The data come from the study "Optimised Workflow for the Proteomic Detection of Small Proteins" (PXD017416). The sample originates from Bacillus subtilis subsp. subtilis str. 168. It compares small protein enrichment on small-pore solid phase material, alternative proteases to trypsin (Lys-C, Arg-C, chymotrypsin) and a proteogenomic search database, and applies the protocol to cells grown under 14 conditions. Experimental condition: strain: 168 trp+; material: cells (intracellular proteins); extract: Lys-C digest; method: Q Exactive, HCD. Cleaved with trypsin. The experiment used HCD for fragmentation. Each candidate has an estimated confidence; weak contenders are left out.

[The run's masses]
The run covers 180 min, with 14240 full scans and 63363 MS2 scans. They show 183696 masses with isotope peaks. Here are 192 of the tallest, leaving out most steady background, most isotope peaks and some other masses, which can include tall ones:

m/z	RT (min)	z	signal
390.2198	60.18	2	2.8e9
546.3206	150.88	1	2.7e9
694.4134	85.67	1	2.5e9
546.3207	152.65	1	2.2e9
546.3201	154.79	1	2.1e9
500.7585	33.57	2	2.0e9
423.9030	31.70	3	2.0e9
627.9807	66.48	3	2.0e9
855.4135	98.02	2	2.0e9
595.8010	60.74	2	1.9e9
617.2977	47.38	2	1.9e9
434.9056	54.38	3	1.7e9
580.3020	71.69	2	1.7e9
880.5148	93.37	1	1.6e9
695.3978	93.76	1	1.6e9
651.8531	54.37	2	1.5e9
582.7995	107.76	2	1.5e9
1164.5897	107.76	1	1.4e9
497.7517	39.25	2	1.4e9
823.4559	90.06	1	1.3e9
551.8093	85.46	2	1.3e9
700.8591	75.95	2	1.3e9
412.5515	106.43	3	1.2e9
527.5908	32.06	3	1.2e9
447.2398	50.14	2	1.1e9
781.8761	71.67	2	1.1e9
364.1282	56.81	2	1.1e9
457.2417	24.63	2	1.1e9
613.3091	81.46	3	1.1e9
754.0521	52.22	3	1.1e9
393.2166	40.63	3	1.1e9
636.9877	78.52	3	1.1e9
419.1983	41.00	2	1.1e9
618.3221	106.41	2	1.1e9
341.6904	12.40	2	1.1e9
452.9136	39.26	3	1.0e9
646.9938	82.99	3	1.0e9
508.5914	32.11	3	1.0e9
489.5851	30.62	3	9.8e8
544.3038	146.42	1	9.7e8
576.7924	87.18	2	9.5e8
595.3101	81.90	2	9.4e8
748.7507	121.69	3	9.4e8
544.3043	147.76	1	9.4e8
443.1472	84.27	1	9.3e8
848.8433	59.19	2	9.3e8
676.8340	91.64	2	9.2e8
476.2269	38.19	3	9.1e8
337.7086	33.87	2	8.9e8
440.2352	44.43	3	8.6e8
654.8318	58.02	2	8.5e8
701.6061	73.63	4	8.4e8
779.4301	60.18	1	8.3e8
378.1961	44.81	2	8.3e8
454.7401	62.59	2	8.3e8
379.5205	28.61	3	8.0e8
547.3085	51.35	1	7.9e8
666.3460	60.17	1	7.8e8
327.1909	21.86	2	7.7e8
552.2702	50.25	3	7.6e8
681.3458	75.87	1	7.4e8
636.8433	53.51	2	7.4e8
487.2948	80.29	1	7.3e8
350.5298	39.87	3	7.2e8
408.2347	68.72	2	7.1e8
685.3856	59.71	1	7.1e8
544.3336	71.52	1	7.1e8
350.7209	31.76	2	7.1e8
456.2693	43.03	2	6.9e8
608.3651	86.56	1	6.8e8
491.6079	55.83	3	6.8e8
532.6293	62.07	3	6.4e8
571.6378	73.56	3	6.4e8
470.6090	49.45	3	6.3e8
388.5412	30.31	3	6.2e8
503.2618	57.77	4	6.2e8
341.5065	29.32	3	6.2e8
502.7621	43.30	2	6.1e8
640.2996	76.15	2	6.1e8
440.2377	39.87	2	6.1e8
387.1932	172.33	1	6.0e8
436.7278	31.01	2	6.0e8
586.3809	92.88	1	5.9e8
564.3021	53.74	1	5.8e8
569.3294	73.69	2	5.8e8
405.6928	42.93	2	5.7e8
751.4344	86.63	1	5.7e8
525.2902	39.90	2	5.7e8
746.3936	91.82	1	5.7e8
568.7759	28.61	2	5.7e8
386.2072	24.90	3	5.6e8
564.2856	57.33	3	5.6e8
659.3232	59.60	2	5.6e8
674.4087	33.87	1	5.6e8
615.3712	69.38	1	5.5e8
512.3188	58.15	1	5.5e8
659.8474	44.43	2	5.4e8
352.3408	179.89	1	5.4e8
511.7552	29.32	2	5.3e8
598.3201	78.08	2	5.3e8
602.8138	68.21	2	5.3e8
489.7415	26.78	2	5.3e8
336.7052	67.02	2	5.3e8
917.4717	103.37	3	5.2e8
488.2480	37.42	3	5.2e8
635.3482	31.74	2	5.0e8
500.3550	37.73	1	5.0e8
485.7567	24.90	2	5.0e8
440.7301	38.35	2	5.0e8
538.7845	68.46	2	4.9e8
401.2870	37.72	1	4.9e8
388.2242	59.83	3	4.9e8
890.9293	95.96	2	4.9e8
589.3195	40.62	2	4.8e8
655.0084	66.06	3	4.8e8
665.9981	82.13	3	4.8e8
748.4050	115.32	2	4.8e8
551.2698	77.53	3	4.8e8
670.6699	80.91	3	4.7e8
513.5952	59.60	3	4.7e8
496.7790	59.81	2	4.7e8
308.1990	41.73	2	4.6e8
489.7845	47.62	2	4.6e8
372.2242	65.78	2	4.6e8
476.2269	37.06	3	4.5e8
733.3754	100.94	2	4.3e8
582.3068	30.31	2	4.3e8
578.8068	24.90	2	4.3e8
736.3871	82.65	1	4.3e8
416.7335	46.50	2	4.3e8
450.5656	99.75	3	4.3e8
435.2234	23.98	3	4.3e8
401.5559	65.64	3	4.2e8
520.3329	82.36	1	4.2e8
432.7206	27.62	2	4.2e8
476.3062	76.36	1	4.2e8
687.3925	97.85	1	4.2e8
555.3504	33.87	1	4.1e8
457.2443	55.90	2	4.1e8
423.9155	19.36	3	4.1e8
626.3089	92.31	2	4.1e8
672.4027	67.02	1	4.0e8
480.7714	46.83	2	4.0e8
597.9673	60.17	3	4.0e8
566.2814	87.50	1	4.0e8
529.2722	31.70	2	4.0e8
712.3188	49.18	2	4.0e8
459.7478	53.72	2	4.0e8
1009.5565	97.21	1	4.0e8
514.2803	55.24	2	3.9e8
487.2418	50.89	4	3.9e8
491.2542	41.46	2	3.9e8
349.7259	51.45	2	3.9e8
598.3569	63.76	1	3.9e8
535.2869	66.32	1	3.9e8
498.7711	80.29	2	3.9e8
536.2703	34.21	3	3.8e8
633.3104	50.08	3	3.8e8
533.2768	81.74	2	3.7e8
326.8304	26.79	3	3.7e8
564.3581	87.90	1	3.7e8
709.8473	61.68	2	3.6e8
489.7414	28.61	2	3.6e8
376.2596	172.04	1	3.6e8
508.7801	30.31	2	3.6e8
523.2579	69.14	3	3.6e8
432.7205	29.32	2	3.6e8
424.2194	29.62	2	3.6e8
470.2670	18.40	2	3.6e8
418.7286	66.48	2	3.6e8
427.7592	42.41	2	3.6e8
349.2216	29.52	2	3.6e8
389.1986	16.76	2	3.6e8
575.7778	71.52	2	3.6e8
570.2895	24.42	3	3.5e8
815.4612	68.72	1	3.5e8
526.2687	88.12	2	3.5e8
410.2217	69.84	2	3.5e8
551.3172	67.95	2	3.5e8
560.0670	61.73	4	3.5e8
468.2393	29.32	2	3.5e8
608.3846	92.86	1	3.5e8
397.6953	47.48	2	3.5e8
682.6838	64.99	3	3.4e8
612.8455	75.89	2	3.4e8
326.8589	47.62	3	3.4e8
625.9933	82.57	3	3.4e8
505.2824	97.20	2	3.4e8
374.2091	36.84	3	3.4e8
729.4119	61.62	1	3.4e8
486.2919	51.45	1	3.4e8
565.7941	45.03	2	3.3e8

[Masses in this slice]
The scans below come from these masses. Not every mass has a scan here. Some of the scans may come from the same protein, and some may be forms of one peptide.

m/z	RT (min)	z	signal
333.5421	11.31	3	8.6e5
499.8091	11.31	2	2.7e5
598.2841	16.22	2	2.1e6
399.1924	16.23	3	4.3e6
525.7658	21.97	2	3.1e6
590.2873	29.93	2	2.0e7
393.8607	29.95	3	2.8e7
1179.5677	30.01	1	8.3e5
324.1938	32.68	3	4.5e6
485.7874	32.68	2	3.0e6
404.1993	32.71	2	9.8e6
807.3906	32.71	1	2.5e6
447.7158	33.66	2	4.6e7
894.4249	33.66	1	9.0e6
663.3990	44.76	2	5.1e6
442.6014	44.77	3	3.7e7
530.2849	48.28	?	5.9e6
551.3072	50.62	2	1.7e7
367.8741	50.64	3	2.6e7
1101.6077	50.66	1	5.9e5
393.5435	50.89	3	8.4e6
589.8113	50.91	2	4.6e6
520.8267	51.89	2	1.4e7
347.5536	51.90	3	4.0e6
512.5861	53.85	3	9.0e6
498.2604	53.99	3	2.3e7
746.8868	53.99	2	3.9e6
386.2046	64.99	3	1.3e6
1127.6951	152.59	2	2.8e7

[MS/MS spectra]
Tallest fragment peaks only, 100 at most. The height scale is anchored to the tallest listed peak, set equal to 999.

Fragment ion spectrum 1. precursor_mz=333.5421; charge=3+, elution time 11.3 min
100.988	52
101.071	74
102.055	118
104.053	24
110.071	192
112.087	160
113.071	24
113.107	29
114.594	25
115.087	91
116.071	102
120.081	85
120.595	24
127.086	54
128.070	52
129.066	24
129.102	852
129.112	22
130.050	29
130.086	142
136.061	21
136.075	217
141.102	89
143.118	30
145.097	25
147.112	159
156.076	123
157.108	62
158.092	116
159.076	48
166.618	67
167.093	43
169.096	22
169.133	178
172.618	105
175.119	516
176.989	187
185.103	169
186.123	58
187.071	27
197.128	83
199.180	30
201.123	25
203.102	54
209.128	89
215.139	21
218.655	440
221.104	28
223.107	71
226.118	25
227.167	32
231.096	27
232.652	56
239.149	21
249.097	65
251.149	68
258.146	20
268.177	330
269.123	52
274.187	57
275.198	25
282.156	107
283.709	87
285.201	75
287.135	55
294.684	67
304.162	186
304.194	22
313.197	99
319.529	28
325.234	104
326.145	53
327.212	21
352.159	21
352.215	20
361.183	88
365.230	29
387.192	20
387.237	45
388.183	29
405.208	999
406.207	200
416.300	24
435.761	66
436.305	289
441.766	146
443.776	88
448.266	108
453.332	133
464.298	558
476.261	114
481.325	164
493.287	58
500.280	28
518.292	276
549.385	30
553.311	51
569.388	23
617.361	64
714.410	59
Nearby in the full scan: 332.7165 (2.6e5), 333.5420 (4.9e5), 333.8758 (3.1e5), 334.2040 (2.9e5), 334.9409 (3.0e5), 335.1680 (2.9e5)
Suggested sequence: KRPVITER
Estimated probability: 99%
Lower-ranked matches: -
Protein: Large ribosomal subunit protein uL23 (rplW, P42924)
Fragment annotation: 405.208 = y3, 464.298 = b4-NH3, 175.119 = y1, 268.177 = b2-NH3, 518.292 = y4, 304.162 = y2, 481.325 = b4, 112.087 = imm(R-NH3), 453.332 = a4, 102.055 = imm(E), 158.092 = y1-NH3, 285.201 = b2, 435.761 = y7^2, 617.361 = y5, 157.108 = y1-H2O, 714.410 = y6, 232.652 = b4-NH3^2, 287.135 = y2-NH3, 365.230 = b3-NH3, 388.183 = y3-NH3, 500.280 = y4-H2O, 129.112 = imm(R)

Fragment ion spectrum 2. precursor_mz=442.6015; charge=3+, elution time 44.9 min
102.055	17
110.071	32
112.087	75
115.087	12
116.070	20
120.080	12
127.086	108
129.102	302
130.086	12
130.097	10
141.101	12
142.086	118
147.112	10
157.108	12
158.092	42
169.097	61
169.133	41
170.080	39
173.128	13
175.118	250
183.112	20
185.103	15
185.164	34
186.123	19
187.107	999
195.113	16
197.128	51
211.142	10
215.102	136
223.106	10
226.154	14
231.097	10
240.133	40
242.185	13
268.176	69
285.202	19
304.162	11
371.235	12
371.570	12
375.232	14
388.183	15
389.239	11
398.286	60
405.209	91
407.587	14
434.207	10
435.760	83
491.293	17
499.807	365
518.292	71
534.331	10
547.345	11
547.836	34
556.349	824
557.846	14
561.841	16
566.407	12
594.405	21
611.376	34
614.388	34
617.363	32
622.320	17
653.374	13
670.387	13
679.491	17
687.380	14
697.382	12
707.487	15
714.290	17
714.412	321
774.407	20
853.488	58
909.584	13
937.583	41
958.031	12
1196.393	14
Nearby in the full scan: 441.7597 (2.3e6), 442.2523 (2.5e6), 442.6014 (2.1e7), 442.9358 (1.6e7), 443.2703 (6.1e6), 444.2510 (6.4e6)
Against scan 1, this peptide measures about 327.18 Da heavier. The peaks in common include scan 1's y1, y2, y3, y4, y5, y6 and y7^2.
Suggested sequence: DVLKRPVITER
Estimated probability: 99%
Lower-ranked matches: -
Protein: Large ribosomal subunit protein uL23 (rplW, P42924)
Fragment annotation: 187.107 = a2, 556.349 = y9^2, 499.807 = y8^2, 714.412 = y6, 175.118 = y1, 215.102 = b2, 405.209 = y3, 435.760 = y7^2, 112.087 = imm(R-NH3), 518.292 = y4, 398.286 = internal LKR, 853.488 = y7-NH3, 197.128 = internal PV, 158.092 = y1-NH3, 169.133 = internal PV-CO, 547.836 = y9-NH3^2, 617.363 = y5, 285.202 = internal KR, 491.293 = y8-NH3^2, 102.055 = imm(E), 388.183 = y3-NH3, 242.185 = internal LK, 371.570 = y9^3 13C, 697.382 = y6-NH3, 157.108 = y1-H2O, 371.235 = y9^3, 547.345 = y9-H2O^2, 304.162 = y2, 231.097 = internal TE

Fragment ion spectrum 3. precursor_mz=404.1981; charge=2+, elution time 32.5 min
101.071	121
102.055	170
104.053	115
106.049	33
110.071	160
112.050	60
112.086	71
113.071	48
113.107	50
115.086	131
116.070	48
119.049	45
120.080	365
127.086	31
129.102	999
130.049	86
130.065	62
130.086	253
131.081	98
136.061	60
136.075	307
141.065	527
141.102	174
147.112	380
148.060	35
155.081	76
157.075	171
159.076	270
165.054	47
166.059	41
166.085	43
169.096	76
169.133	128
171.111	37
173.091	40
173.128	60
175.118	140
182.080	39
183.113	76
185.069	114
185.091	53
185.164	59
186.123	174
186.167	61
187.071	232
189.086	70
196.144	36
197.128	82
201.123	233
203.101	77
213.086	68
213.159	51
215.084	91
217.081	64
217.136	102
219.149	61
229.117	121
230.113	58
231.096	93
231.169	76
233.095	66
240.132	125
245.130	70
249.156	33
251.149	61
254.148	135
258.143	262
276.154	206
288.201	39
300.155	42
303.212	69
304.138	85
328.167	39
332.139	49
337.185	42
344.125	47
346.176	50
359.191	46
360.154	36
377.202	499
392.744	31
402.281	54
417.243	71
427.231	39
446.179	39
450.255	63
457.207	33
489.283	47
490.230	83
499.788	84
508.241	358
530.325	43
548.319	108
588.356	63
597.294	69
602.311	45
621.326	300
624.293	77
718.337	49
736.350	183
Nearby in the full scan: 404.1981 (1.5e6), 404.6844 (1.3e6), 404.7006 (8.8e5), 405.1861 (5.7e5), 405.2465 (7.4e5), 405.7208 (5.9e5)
Suggested sequence: ADLMTEK
Estimated probability: 99%
Lower-ranked matches: -
Protein: Large ribosomal subunit protein uL23 (rplW, P42924)
Fragment annotation: 129.102 = y1-H2O, 377.202 = y3, 147.112 = y1, 508.241 = y4, 621.326 = y5, 159.076 = a2, 258.143 = y2-H2O, 130.086 = y1-NH3, 187.071 = b2, 276.154 = y2, 736.350 = y6, 102.055 = imm(E), 104.053 = imm(M), 490.230 = y4-H2O, 346.176 = internal LMT, 718.337 = y6-H2O, 359.191 = y3-H2O, 300.155 = b3, 328.167 = internal LMT-H2O

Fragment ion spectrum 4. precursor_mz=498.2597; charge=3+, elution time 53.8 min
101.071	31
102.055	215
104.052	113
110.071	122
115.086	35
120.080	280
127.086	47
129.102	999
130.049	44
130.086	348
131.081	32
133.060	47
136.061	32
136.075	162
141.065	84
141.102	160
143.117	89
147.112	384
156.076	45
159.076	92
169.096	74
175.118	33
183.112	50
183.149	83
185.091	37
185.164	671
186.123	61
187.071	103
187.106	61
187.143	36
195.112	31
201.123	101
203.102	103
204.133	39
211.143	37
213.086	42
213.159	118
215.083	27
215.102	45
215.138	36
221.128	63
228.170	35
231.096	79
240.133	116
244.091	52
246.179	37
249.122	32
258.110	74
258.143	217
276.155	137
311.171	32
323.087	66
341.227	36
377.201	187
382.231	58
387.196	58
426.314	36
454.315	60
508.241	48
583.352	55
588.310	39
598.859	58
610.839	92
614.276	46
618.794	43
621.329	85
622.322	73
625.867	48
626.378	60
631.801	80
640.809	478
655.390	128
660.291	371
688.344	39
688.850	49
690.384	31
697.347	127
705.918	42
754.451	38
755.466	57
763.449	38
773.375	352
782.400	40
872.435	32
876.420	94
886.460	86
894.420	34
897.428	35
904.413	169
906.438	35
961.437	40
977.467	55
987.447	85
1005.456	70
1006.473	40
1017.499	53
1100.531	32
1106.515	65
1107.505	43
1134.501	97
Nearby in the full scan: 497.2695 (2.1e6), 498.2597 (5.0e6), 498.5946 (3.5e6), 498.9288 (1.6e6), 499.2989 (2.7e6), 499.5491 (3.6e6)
Relative to scan 3, the neutral mass is about 685.38 Da heavier. The peaks in common include that scan's y1, y2, y3, y4 and y5. Shifted by that mass: scan 3's b2 to 872.435 (b8 here).
Suggested sequence: VITERSADLMTEK
Estimated probability: 99%
Lower-ranked matches: -
Protein: Large ribosomal subunit protein uL23 (rplW, P42924)
Fragment annotation: 129.102 = y1-H2O, 185.164 = a2, 640.809 = y11^2, 147.112 = y1, 130.086 = y1-NH3, 258.143 = y2-H2O, 102.055 = imm(E), 377.201 = y3, 276.155 = y2, 697.347 = y12^2, 213.159 = b2, 104.052 = imm(M), 621.329 = y5, 631.801 = y11-H2O^2, 387.196 = internal TER, 688.850 = y12-H2O^2 13C, 508.241 = y4, 688.344 = y12-H2O^2, 894.420 = y8, 872.435 = b8

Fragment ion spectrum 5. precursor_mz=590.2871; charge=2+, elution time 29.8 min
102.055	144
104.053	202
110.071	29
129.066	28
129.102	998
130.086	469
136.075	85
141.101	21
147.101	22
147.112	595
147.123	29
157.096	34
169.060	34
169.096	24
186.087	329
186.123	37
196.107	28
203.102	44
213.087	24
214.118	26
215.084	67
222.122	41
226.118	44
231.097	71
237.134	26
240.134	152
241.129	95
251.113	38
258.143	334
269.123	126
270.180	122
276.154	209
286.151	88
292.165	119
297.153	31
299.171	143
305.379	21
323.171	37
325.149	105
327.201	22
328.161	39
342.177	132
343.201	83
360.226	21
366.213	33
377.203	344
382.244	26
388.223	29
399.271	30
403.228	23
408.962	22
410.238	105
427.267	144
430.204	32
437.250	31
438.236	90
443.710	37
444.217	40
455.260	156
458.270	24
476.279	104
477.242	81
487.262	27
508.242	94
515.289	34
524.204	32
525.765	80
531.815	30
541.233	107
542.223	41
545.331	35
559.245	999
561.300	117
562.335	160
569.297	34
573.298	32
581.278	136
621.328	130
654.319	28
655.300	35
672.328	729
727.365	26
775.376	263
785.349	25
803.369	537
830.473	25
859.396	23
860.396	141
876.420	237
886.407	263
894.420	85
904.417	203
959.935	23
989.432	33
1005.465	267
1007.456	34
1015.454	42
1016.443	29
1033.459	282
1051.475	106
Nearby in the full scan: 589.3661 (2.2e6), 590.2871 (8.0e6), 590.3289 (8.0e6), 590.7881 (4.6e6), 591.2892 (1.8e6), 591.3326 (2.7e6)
Relative to scan 4, this peptide measures about 313.20 Da lighter. Recurring here: that scan's y1, y2, y3, y4, y5 and y8. Moved by the same mass: that scan's b8 to 559.245 (b5 here).
Suggested sequence: ERSADLMTEK
Estimated probability: 99%
Lower-ranked matches: -
Protein: Large ribosomal subunit protein uL23 (rplW, P42924)
Fragment annotation: 559.245 = b5, 129.102 = y1-H2O, 672.328 = b6, 147.112 = y1, 803.369 = b7, 130.086 = y1-NH3, 377.203 = y3, 258.143 = y2-H2O, 1033.459 = b9, 1005.465 = a9, 886.407 = b8-H2O, 775.376 = a7, 876.420 = a8, 276.154 = y2, 904.417 = b8, 104.053 = imm(M), 102.055 = a1, 581.278 = precursor-H2O^2, 621.328 = y5, 269.123 = b2-NH3, 541.233 = b5-H2O, 508.242 = y4, 286.151 = b2, 894.420 = y8, 525.765 = y9^2, 231.097 = internal TE, 203.102 = internal TE-CO, 1015.454 = b9-H2O, 542.223 = b5-NH3, 444.217 = b4, 443.710 = b8-H2O^2, 655.300 = b6-NH3, 430.204 = internal RSAD, 654.319 = b6-H2O, 213.087 = internal TE-H2O

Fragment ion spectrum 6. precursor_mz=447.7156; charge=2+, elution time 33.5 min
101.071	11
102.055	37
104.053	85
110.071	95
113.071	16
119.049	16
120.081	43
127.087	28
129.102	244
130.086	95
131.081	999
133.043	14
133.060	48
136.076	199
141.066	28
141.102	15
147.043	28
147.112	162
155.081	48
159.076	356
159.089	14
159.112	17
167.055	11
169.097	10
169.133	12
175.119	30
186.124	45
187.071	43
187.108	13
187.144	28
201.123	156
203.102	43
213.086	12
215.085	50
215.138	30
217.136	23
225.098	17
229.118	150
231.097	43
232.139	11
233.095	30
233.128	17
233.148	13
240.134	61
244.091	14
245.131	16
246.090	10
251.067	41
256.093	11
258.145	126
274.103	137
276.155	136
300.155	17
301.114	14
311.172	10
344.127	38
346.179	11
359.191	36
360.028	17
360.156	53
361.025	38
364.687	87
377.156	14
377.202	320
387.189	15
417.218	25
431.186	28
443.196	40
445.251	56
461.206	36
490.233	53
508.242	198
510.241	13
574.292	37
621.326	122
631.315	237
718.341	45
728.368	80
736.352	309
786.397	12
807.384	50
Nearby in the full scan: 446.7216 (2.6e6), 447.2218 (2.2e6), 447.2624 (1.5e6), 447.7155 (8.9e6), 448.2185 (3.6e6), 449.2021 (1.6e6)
Against scan 3, this peptide measures about 87.03 Da heavier. The peaks in common include that scan's y1, y2, y3, y4, y5 and y6. Shifted by that mass: that scan's b2 to 274.103 (b3 here), b3 to 387.189 (b4 here).
Suggested sequence: SADLMTEK
Estimated probability: 99%
Lower-ranked matches: -
Protein: Large ribosomal subunit protein uL23 (rplW, P42924)
Fragment annotation: 131.081 = a2, 159.076 = b2, 377.202 = y3, 736.352 = y6, 129.102 = y1-H2O, 508.242 = y4, 147.112 = y1, 201.123 = internal DL-CO, 229.118 = internal DL, 274.103 = b3, 276.155 = y2, 258.145 = y2-H2O, 621.326 = y5, 130.086 = y1-NH3, 104.053 = imm(M), 360.156 = internal DLM, 490.233 = y4-H2O, 807.384 = y7, 215.085 = internal MT-H2O, 718.341 = y6-H2O, 231.097 = internal TE, 187.071 = internal AD, 203.102 = internal TE-CO, 102.055 = imm(E), 359.191 = y3-H2O, 461.206 = internal DLMT, 233.095 = internal MT, 141.066 = b2-H2O, 217.136 = internal LM-CO, 300.155 = internal ADL, 245.131 = internal LM, 387.189 = b4, 213.086 = internal TE-H2O, 256.093 = b3-H2O, 346.179 = internal LMT

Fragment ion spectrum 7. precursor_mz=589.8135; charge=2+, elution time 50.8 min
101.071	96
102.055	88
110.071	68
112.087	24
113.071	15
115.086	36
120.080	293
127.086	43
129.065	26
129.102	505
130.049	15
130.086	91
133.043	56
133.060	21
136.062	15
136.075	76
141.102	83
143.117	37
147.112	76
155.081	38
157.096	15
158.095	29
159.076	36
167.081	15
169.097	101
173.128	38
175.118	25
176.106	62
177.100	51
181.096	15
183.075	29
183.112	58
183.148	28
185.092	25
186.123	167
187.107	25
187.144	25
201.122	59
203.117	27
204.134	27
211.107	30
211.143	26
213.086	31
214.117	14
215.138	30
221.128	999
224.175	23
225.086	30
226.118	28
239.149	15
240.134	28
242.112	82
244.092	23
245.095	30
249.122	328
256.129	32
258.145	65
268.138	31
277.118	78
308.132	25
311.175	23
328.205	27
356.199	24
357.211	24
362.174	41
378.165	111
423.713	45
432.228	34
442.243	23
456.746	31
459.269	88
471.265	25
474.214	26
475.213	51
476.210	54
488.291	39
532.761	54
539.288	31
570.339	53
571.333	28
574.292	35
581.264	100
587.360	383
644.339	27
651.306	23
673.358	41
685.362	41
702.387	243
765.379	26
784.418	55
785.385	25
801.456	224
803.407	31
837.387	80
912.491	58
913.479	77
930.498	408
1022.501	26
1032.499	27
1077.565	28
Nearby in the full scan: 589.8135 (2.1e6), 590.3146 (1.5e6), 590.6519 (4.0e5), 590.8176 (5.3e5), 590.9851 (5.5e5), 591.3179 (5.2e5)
Suggested sequence: TFEVDVRANK
Estimated probability: 99%
Lower-ranked matches: -
Protein: Large ribosomal subunit protein uL23 (rplW, P42924)
Fragment annotation: 221.128 = a2, 129.102 = y1-H2O, 930.498 = y8, 587.360 = y5, 249.122 = b2, 120.080 = imm(F), 702.387 = y6, 801.456 = y7, 378.165 = b3, 130.086 = y1-NH3, 102.055 = imm(E), 277.118 = internal FE, 913.479 = y8-NH3, 147.112 = y1, 912.491 = y8-H2O, 570.339 = y5-NH3, 685.362 = y6-NH3, 488.291 = y4, 456.746 = y8-H2O^2, 539.288 = y9^2, 1077.565 = y9, 1032.499 = b9, 471.265 = y4-NH3, 112.087 = imm(R-NH3), 442.243 = internal DVRA

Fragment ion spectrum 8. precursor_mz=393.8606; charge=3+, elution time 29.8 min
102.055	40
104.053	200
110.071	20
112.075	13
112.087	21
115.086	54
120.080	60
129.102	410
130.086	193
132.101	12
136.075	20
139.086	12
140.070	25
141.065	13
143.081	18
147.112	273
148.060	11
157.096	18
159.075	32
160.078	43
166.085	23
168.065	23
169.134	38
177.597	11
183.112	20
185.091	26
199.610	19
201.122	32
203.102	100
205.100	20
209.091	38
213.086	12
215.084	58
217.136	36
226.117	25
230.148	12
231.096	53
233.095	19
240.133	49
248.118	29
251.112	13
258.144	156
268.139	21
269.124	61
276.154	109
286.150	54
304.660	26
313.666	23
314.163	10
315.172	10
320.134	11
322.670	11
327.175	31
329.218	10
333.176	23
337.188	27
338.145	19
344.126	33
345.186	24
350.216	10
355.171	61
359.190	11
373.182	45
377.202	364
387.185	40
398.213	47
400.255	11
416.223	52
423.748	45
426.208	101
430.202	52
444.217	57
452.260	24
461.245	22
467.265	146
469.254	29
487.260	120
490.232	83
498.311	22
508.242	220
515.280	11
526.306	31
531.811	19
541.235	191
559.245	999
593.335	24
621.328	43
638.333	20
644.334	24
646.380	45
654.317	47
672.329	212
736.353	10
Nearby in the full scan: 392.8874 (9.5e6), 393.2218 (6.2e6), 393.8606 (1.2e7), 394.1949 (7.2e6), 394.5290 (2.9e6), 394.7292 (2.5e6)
Same neutral mass as scan 5, in a different charge state and at about the same time. Recurring here: that scan's b4, b5, b6, y1, y2, y3, y4 and y5.
Suggested sequence: ERSADLMTEK
Estimated probability: 99%
Lower-ranked matches: -
Protein: Large ribosomal subunit protein uL23 (rplW, P42924)
Fragment annotation: 559.245 = b5, 129.102 = y1-H2O, 377.202 = y3, 147.112 = y1, 508.242 = y4, 672.329 = b6, 104.053 = imm(M), 130.086 = y1-NH3, 541.235 = b5-H2O, 258.144 = y2-H2O, 276.154 = y2, 426.208 = b4-H2O, 203.102 = internal TE-CO, 490.232 = y4-H2O, 269.124 = b2-NH3, 355.171 = b3-H2O, 215.084 = internal MT-H2O, 444.217 = b4, 286.150 = b2, 231.096 = internal TE, 416.223 = a4, 430.202 = internal RSAD, 654.317 = b6-H2O, 373.182 = b3, 621.328 = y5, 102.055 = a1, 387.185 = internal SADL, 159.075 = internal SA, 345.186 = a3, 644.334 = a6, 112.087 = imm(R-NH3), 268.139 = b2-H2O, 205.100 = internal MT-CO, 233.095 = internal MT, 141.065 = internal SA-H2O, 213.086 = internal TE-H2O, 359.190 = y3-H2O, 736.353 = y6

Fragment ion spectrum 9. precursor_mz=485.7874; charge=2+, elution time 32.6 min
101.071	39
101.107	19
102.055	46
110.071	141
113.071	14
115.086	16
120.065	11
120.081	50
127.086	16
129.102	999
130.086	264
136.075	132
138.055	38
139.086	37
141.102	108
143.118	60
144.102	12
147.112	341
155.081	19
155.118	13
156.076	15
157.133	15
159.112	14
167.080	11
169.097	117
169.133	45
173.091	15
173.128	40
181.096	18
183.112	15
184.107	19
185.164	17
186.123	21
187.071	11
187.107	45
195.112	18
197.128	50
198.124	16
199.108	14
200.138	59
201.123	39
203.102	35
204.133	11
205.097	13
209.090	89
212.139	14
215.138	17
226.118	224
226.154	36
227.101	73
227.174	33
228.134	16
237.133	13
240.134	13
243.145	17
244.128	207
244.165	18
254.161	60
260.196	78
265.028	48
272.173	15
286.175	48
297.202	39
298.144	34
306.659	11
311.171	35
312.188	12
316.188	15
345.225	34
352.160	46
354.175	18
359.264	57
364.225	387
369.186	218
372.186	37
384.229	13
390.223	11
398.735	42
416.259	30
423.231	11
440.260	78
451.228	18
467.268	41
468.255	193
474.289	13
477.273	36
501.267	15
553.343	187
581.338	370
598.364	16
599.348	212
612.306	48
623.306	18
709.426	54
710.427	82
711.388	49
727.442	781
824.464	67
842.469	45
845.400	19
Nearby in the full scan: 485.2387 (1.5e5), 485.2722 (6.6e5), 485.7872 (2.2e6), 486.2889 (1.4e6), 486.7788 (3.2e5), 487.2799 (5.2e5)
Suggested sequence: KDPRDVLK
Estimated probability: 85%
Lower-ranked matches: -
Protein: Large ribosomal subunit protein uL23 (rplW, P42924)
Fragment annotation: 129.102 = y1-H2O, 727.442 = y6, 364.225 = y6^2, 581.338 = internal PRDVL, 147.112 = y1, 130.086 = y1-NH3, 226.118 = b2-H2O, 369.186 = internal DPR, 244.128 = b2, 468.255 = internal PRDV, 260.196 = y2, 227.101 = b2-NH3, 824.464 = b7, 359.264 = y3, 709.426 = y6-H2O, 612.306 = b5, 842.469 = y7, 477.273 = precursor-NH3^2, 298.144 = b5-NH3^2, 101.107 = a1, 474.289 = y4, 306.659 = b5^2

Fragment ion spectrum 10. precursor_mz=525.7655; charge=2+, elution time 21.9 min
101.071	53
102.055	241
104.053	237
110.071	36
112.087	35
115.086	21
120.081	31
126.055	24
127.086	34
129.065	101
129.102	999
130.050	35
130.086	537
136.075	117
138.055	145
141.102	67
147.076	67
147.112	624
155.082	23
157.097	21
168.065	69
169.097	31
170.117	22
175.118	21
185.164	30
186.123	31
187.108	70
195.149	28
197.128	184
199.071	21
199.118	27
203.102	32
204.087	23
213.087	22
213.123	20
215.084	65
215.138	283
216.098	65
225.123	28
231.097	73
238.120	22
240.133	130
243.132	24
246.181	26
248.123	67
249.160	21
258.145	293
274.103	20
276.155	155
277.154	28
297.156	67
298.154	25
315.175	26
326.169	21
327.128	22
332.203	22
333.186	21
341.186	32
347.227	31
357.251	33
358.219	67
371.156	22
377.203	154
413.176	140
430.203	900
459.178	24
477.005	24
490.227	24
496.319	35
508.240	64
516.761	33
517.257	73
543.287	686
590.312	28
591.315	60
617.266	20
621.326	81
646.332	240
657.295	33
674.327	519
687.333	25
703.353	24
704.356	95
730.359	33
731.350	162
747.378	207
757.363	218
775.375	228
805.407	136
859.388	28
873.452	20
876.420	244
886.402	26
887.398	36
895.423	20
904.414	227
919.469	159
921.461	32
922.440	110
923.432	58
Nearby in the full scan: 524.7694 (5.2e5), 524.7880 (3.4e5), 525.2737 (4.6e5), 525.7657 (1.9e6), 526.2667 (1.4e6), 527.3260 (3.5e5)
Relative to scan 5, the neutral mass is about 129.04 Da lighter. Shared peaks include that scan's y1, y2, y3, y4 and y5. Moved by the same mass: scan 5's b4 to 315.175 (b3 here), b5 to 430.203 (b4 here), b6 to 543.287 (b5 here), b7 to 674.327 (b6 here), b8 to 775.375 (b7 here).
Suggested sequence: RSADLMTEK
Estimated probability: 99%
Lower-ranked matches: -
Protein: Large ribosomal subunit protein uL23 (rplW, P42924)
Fragment annotation: 129.102 = y1-H2O, 430.203 = b4, 543.287 = b5, 147.112 = y1, 130.086 = y1-NH3, 674.327 = b6, 258.145 = y2-H2O, 876.420 = a8, 102.055 = imm(E), 646.332 = a6, 104.053 = imm(M), 775.375 = b7, 904.414 = b8, 757.363 = b7-H2O, 747.378 = a7, 276.155 = y2, 377.203 = y3, 413.176 = b4-NH3, 621.326 = y5, 231.097 = internal TE, 508.240 = y4, 887.398 = b8-NH3, 112.087 = imm(R-NH3), 516.761 = precursor-H2O^2, 657.295 = b6-NH3, 203.102 = internal TE-CO, 886.402 = b8-H2O, 315.175 = b3, 490.227 = y4-H2O, 213.087 = internal TE-H2O, 274.103 = internal SAD

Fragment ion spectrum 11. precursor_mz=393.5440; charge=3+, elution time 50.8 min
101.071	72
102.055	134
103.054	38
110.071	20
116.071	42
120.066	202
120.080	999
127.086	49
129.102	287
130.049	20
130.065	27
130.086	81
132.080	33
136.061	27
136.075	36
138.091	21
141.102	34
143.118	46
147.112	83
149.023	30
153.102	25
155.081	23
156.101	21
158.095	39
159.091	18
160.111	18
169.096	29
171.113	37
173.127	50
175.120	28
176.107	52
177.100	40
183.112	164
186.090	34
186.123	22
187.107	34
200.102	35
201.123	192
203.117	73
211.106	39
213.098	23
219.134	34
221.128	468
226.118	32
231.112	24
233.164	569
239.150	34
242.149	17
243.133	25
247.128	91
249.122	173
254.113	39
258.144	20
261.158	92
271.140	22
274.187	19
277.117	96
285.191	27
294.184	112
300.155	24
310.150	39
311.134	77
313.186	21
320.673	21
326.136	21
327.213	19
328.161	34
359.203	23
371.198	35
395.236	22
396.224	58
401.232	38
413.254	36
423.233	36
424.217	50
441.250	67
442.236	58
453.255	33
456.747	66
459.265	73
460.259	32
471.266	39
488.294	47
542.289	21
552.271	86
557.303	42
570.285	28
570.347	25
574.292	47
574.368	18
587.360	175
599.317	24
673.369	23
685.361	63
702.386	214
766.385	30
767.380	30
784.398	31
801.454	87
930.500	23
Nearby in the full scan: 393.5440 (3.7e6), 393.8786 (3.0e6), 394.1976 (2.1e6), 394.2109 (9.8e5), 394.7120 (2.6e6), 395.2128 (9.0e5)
Same neutral mass as scan 7, at another charge and at about the same time. The peaks in common include that scan's b2, y1, y4, y5, y6, y7 and y8.
Suggested sequence: TFEVDVRANK
Estimated probability: 99%
Lower-ranked matches: -
Protein: Large ribosomal subunit protein uL23 (rplW, P42924)
Fragment annotation: 120.080 = imm(F), 221.128 = a2, 129.102 = y1-H2O, 702.386 = y6, 587.360 = y5, 249.122 = b2, 102.055 = imm(E), 294.184 = y5^2, 801.454 = y7, 147.112 = y1, 130.086 = y1-NH3, 456.747 = y8-H2O^2, 685.361 = y6-NH3, 442.236 = internal DVRA, 424.217 = b7^2, 488.294 = y4, 471.266 = y4-NH3, 401.232 = y7^2, 231.112 = b2-H2O, 930.500 = y8, 327.213 = internal VRA

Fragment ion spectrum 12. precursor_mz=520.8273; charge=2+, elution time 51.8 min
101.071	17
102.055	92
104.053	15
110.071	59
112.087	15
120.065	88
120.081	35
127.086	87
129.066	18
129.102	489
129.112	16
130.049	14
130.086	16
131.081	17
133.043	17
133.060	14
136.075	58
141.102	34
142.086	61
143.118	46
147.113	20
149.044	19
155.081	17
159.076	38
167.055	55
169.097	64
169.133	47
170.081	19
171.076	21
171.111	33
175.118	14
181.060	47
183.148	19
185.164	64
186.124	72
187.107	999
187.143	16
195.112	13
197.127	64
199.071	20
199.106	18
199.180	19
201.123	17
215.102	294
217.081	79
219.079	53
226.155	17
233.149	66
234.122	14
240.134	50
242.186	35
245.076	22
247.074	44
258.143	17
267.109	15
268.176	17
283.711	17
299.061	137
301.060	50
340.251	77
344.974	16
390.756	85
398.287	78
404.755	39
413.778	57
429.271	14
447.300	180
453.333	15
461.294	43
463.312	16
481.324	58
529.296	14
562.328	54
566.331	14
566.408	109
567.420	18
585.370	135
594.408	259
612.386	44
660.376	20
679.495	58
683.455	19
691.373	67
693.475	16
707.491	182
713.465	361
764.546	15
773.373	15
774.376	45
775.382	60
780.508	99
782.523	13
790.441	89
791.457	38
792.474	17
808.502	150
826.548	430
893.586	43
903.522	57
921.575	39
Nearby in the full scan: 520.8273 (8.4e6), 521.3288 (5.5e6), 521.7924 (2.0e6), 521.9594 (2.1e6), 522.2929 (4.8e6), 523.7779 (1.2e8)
Compared with scan 2, this peptide measures about 285.14 Da lighter. The peaks in common include scan 2's b2. Moved by the same mass, divided by the ion's charge: scan 2's y3 to 120.065 (y1 here), y4 to 233.149 (y2 here), y6 to 429.271 (y4 here), y9^2 to 413.778 (y7^2 here).
Suggested sequence: DVLKRPVIT
Estimated probability: 99%
Lower-ranked matches: -
Protein: Large ribosomal subunit protein uL23 (rplW, P42924)
Fragment annotation: 187.107 = a2, 826.548 = y7, 713.465 = y6, 215.102 = b2, 808.502 = b7, 585.370 = y5, 780.508 = a7, 102.055 = y1-H2O, 120.065 = y1, 398.287 = internal LKR, 233.149 = y2, 197.127 = internal PV, 481.324 = internal KRPV, 413.778 = y7^2, 169.133 = internal PV-CO, 612.386 = b5, 461.294 = b8^2, 404.755 = b7^2, 242.186 = internal LK, 129.112 = imm(R), 463.312 = y8^2, 112.087 = imm(R-NH3), 429.271 = y4

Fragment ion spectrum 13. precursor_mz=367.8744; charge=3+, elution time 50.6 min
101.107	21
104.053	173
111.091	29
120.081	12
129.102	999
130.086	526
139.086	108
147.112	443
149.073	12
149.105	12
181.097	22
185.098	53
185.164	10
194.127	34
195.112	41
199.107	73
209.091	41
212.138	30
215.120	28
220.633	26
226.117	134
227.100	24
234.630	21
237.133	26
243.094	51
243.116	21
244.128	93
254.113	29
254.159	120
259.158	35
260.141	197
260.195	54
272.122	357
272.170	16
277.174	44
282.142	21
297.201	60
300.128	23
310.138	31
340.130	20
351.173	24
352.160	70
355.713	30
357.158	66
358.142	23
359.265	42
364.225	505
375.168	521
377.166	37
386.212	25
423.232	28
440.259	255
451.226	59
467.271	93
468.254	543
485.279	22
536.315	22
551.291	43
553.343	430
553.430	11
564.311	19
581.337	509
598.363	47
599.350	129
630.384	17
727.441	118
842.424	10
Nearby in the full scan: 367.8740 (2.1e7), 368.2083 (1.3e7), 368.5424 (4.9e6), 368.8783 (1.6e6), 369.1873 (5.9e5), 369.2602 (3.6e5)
Relative to scan 9, the neutral mass is about 131.04 Da heavier. The peaks in common include that scan's y1, y2, y3, y6 and y6^2. Shifted by that mass: scan 9's b2 to 375.168 (b3 here).
Suggested sequence: MKDPRDVLK
Estimated probability: 99%
Lower-ranked matches: -
Protein: Large ribosomal subunit protein uL23 (rplW, P42924)
Fragment annotation: 129.102 = y1-H2O, 468.254 = internal PRDV, 130.086 = y1-NH3, 375.168 = b3, 581.337 = internal PRDVL, 364.225 = y6^2, 147.112 = y1, 260.141 = b2, 104.053 = imm(M), 727.441 = y6, 357.158 = b3-H2O, 260.195 = y2, 359.265 = y3, 355.713 = y6-NH3^2, 358.142 = b3-NH3, 101.107 = imm(K), 243.116 = b2-NH3, 630.384 = y5, 842.424 = b7

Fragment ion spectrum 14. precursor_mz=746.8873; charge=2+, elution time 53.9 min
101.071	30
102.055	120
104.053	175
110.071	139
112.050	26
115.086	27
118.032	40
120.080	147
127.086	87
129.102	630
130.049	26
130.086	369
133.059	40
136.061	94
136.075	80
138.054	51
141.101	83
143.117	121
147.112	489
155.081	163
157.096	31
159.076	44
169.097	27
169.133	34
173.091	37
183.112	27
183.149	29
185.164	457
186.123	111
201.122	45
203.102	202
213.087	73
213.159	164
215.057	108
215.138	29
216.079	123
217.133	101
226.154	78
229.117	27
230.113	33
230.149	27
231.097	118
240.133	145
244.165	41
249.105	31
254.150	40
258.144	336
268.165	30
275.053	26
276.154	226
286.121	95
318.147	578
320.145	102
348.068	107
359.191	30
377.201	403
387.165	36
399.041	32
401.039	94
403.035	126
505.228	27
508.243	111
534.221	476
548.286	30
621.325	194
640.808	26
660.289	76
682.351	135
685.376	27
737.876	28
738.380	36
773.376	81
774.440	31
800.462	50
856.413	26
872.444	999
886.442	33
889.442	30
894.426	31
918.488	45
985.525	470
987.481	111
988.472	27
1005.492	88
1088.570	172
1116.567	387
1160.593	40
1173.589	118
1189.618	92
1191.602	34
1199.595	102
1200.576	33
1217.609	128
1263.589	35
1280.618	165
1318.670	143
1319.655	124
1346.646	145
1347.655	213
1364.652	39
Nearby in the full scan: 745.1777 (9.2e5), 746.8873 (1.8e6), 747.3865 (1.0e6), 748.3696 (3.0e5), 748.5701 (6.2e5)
Same neutral mass as scan 4, at another charge and at about the same time. Recurring here: that scan's b8, y1, y2, y3, y4, y5, y8 and y11^2.
Suggested sequence: VITERSADLMTEK
Estimated probability: 99%
Lower-ranked matches: -
Protein: Large ribosomal subunit protein uL23 (rplW, P42924)
Fragment annotation: 872.444 = b8, 129.102 = y1-H2O, 147.112 = y1, 985.525 = b9, 185.164 = a2, 377.201 = y3, 1116.567 = b10, 130.086 = y1-NH3, 258.144 = y2-H2O, 276.154 = y2, 1347.655 = b12 13C, 203.102 = internal TE-CO, 621.325 = y5, 104.053 = imm(M), 1088.570 = a10, 1280.618 = y11, 213.159 = b2, 1346.646 = b12, 1318.670 = a12, 1217.609 = b11, 102.055 = imm(E), 231.097 = internal TE, 508.243 = y4, 1199.595 = b11-H2O, 1189.618 = a11, 213.087 = internal TE-H2O, 201.122 = internal DL-CO, 159.076 = internal SA, 738.380 = precursor-H2O^2 13C, 1263.589 = y11-NH3, 894.426 = y8, 359.191 = y3-H2O, 215.138 = internal IT, 737.876 = precursor-H2O^2, 229.117 = internal DL, 640.808 = y11^2

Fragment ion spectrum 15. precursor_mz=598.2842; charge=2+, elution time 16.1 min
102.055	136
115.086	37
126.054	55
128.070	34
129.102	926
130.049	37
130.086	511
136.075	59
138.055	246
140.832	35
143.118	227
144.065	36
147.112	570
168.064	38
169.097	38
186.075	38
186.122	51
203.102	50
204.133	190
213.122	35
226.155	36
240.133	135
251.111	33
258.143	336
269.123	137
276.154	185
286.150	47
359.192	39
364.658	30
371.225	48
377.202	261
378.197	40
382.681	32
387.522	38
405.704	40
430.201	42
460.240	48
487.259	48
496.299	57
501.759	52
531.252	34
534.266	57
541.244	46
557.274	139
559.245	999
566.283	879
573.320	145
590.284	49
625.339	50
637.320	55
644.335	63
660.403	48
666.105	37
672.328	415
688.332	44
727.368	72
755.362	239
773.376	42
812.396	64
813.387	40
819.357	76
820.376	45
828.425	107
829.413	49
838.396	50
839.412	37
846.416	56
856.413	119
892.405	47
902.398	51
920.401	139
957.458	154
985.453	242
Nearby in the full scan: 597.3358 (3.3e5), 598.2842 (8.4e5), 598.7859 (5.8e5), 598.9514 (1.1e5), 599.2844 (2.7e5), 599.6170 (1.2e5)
Against scan 8, this peptide measures about 15.99 Da heavier. Recurring here: that scan's b2, b5, b6, y1, y2 and y3. Moved by the same mass: scan 8's y5 to 637.320.
Suggested sequence: ERSADLM[Oxidation]TEK
Estimated probability: 99%
Lower-ranked matches: -
Protein: Large ribosomal subunit protein uL23 (rplW, P42924)
Fragment annotation: 559.245 = b5, 129.102 = y1-H2O, 566.283 = precursor-CH4SO^2, 147.112 = y1, 130.086 = y1-NH3, 672.328 = b6, 258.143 = y2-H2O, 377.202 = y3, 985.453 = b9-CH4SO, 755.362 = b7-CH4SO, 276.154 = y2, 573.320 = y5-CH4SO, 269.123 = b2-NH3, 102.055 = a1, 856.413 = b8-CH4SO, 819.357 = b7, 644.335 = a6, 846.416 = y8-CH4SO, 637.320 = y5, 902.398 = b8-H2O, 460.240 = y4-CH4SO, 286.150 = b2, 892.405 = y8-H2O, 430.201 = internal RSAD, 359.192 = y3-H2O, 531.252 = a5

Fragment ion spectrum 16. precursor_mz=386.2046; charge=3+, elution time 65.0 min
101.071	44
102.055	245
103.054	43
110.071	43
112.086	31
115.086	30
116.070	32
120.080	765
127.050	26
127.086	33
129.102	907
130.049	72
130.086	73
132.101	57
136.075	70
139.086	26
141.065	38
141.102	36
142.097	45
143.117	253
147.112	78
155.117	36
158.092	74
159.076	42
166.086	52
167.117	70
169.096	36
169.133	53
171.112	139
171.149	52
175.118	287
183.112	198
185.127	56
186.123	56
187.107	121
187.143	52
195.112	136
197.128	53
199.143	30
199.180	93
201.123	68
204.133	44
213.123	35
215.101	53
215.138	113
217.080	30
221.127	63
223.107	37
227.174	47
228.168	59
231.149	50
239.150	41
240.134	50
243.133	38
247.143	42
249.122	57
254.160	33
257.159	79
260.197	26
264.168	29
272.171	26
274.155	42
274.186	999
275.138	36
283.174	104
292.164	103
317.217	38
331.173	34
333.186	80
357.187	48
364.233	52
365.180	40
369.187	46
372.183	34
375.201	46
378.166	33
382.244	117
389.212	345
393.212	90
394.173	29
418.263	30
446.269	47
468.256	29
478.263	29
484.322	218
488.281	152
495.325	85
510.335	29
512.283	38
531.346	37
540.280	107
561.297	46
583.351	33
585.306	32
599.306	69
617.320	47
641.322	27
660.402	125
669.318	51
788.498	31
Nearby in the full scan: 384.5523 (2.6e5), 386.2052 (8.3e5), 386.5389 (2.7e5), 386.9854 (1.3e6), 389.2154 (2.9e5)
Suggested sequence: KYTFEVDVR
Estimated probability: 99%
Lower-ranked matches: -
Protein: Large ribosomal subunit protein uL23 (rplW, P42924)
Fragment annotation: 274.186 = y2, 120.080 = imm(F), 389.212 = y3, 175.118 = y1, 102.055 = imm(E), 488.281 = y4, 195.112 = y3^2, 540.280 = b4, 292.164 = b2, 393.212 = b3, 257.159 = y2-NH3, 158.092 = y1-NH3, 136.075 = imm(Y), 599.306 = y5-H2O, 669.318 = b5, 617.320 = y5, 375.201 = b3-H2O, 274.155 = b2-H2O, 512.283 = a4, 275.138 = b2-NH3, 372.183 = y3-NH3, 378.166 = internal TFE, 112.086 = imm(R-NH3), 264.168 = a2, 641.322 = a5

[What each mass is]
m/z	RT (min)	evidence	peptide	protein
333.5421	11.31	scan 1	KRPVITER	rplW
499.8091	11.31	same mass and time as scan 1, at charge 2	KRPVITER	rplW
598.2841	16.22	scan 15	ERSADLM[Oxidation]TEK	rplW
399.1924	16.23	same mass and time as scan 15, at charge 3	ERSADLM[Oxidation]TEK	rplW
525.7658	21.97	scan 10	RSADLMTEK	rplW
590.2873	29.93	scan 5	ERSADLMTEK	rplW
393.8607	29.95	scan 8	ERSADLMTEK	rplW
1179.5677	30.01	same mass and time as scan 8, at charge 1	ERSADLMTEK	rplW
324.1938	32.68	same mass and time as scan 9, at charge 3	KDPRDVLK	rplW
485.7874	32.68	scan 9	KDPRDVLK	rplW
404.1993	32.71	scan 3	ADLMTEK	rplW
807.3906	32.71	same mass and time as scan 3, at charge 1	ADLMTEK	rplW
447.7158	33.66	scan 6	SADLMTEK	rplW
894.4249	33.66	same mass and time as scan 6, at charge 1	SADLMTEK	rplW
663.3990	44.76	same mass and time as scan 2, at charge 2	DVLKRPVITER	rplW
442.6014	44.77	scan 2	DVLKRPVITER	rplW
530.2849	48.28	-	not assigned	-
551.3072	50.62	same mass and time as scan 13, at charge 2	MKDPRDVLK	rplW
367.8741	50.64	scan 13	MKDPRDVLK	rplW
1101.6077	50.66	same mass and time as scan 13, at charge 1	MKDPRDVLK	rplW
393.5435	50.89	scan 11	TFEVDVRANK	rplW
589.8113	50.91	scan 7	TFEVDVRANK	rplW
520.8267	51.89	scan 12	DVLKRPVIT	rplW
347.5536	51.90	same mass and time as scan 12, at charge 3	DVLKRPVIT	rplW
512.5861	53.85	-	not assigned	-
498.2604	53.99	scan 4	VITERSADLMTEK	rplW
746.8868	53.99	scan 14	VITERSADLMTEK	rplW
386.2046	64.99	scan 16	KYTFEVDVR	rplW
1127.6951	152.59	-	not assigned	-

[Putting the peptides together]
- Scans 1, 2, 3, 4, 5, 6, 7, 8, 9, 10, 11, 12, 13, 14, 15 and 16: 12 peptides of Large ribosomal subunit protein uL23 (rplW, P42924). These scans cover residues 1-36 of its 95 residues.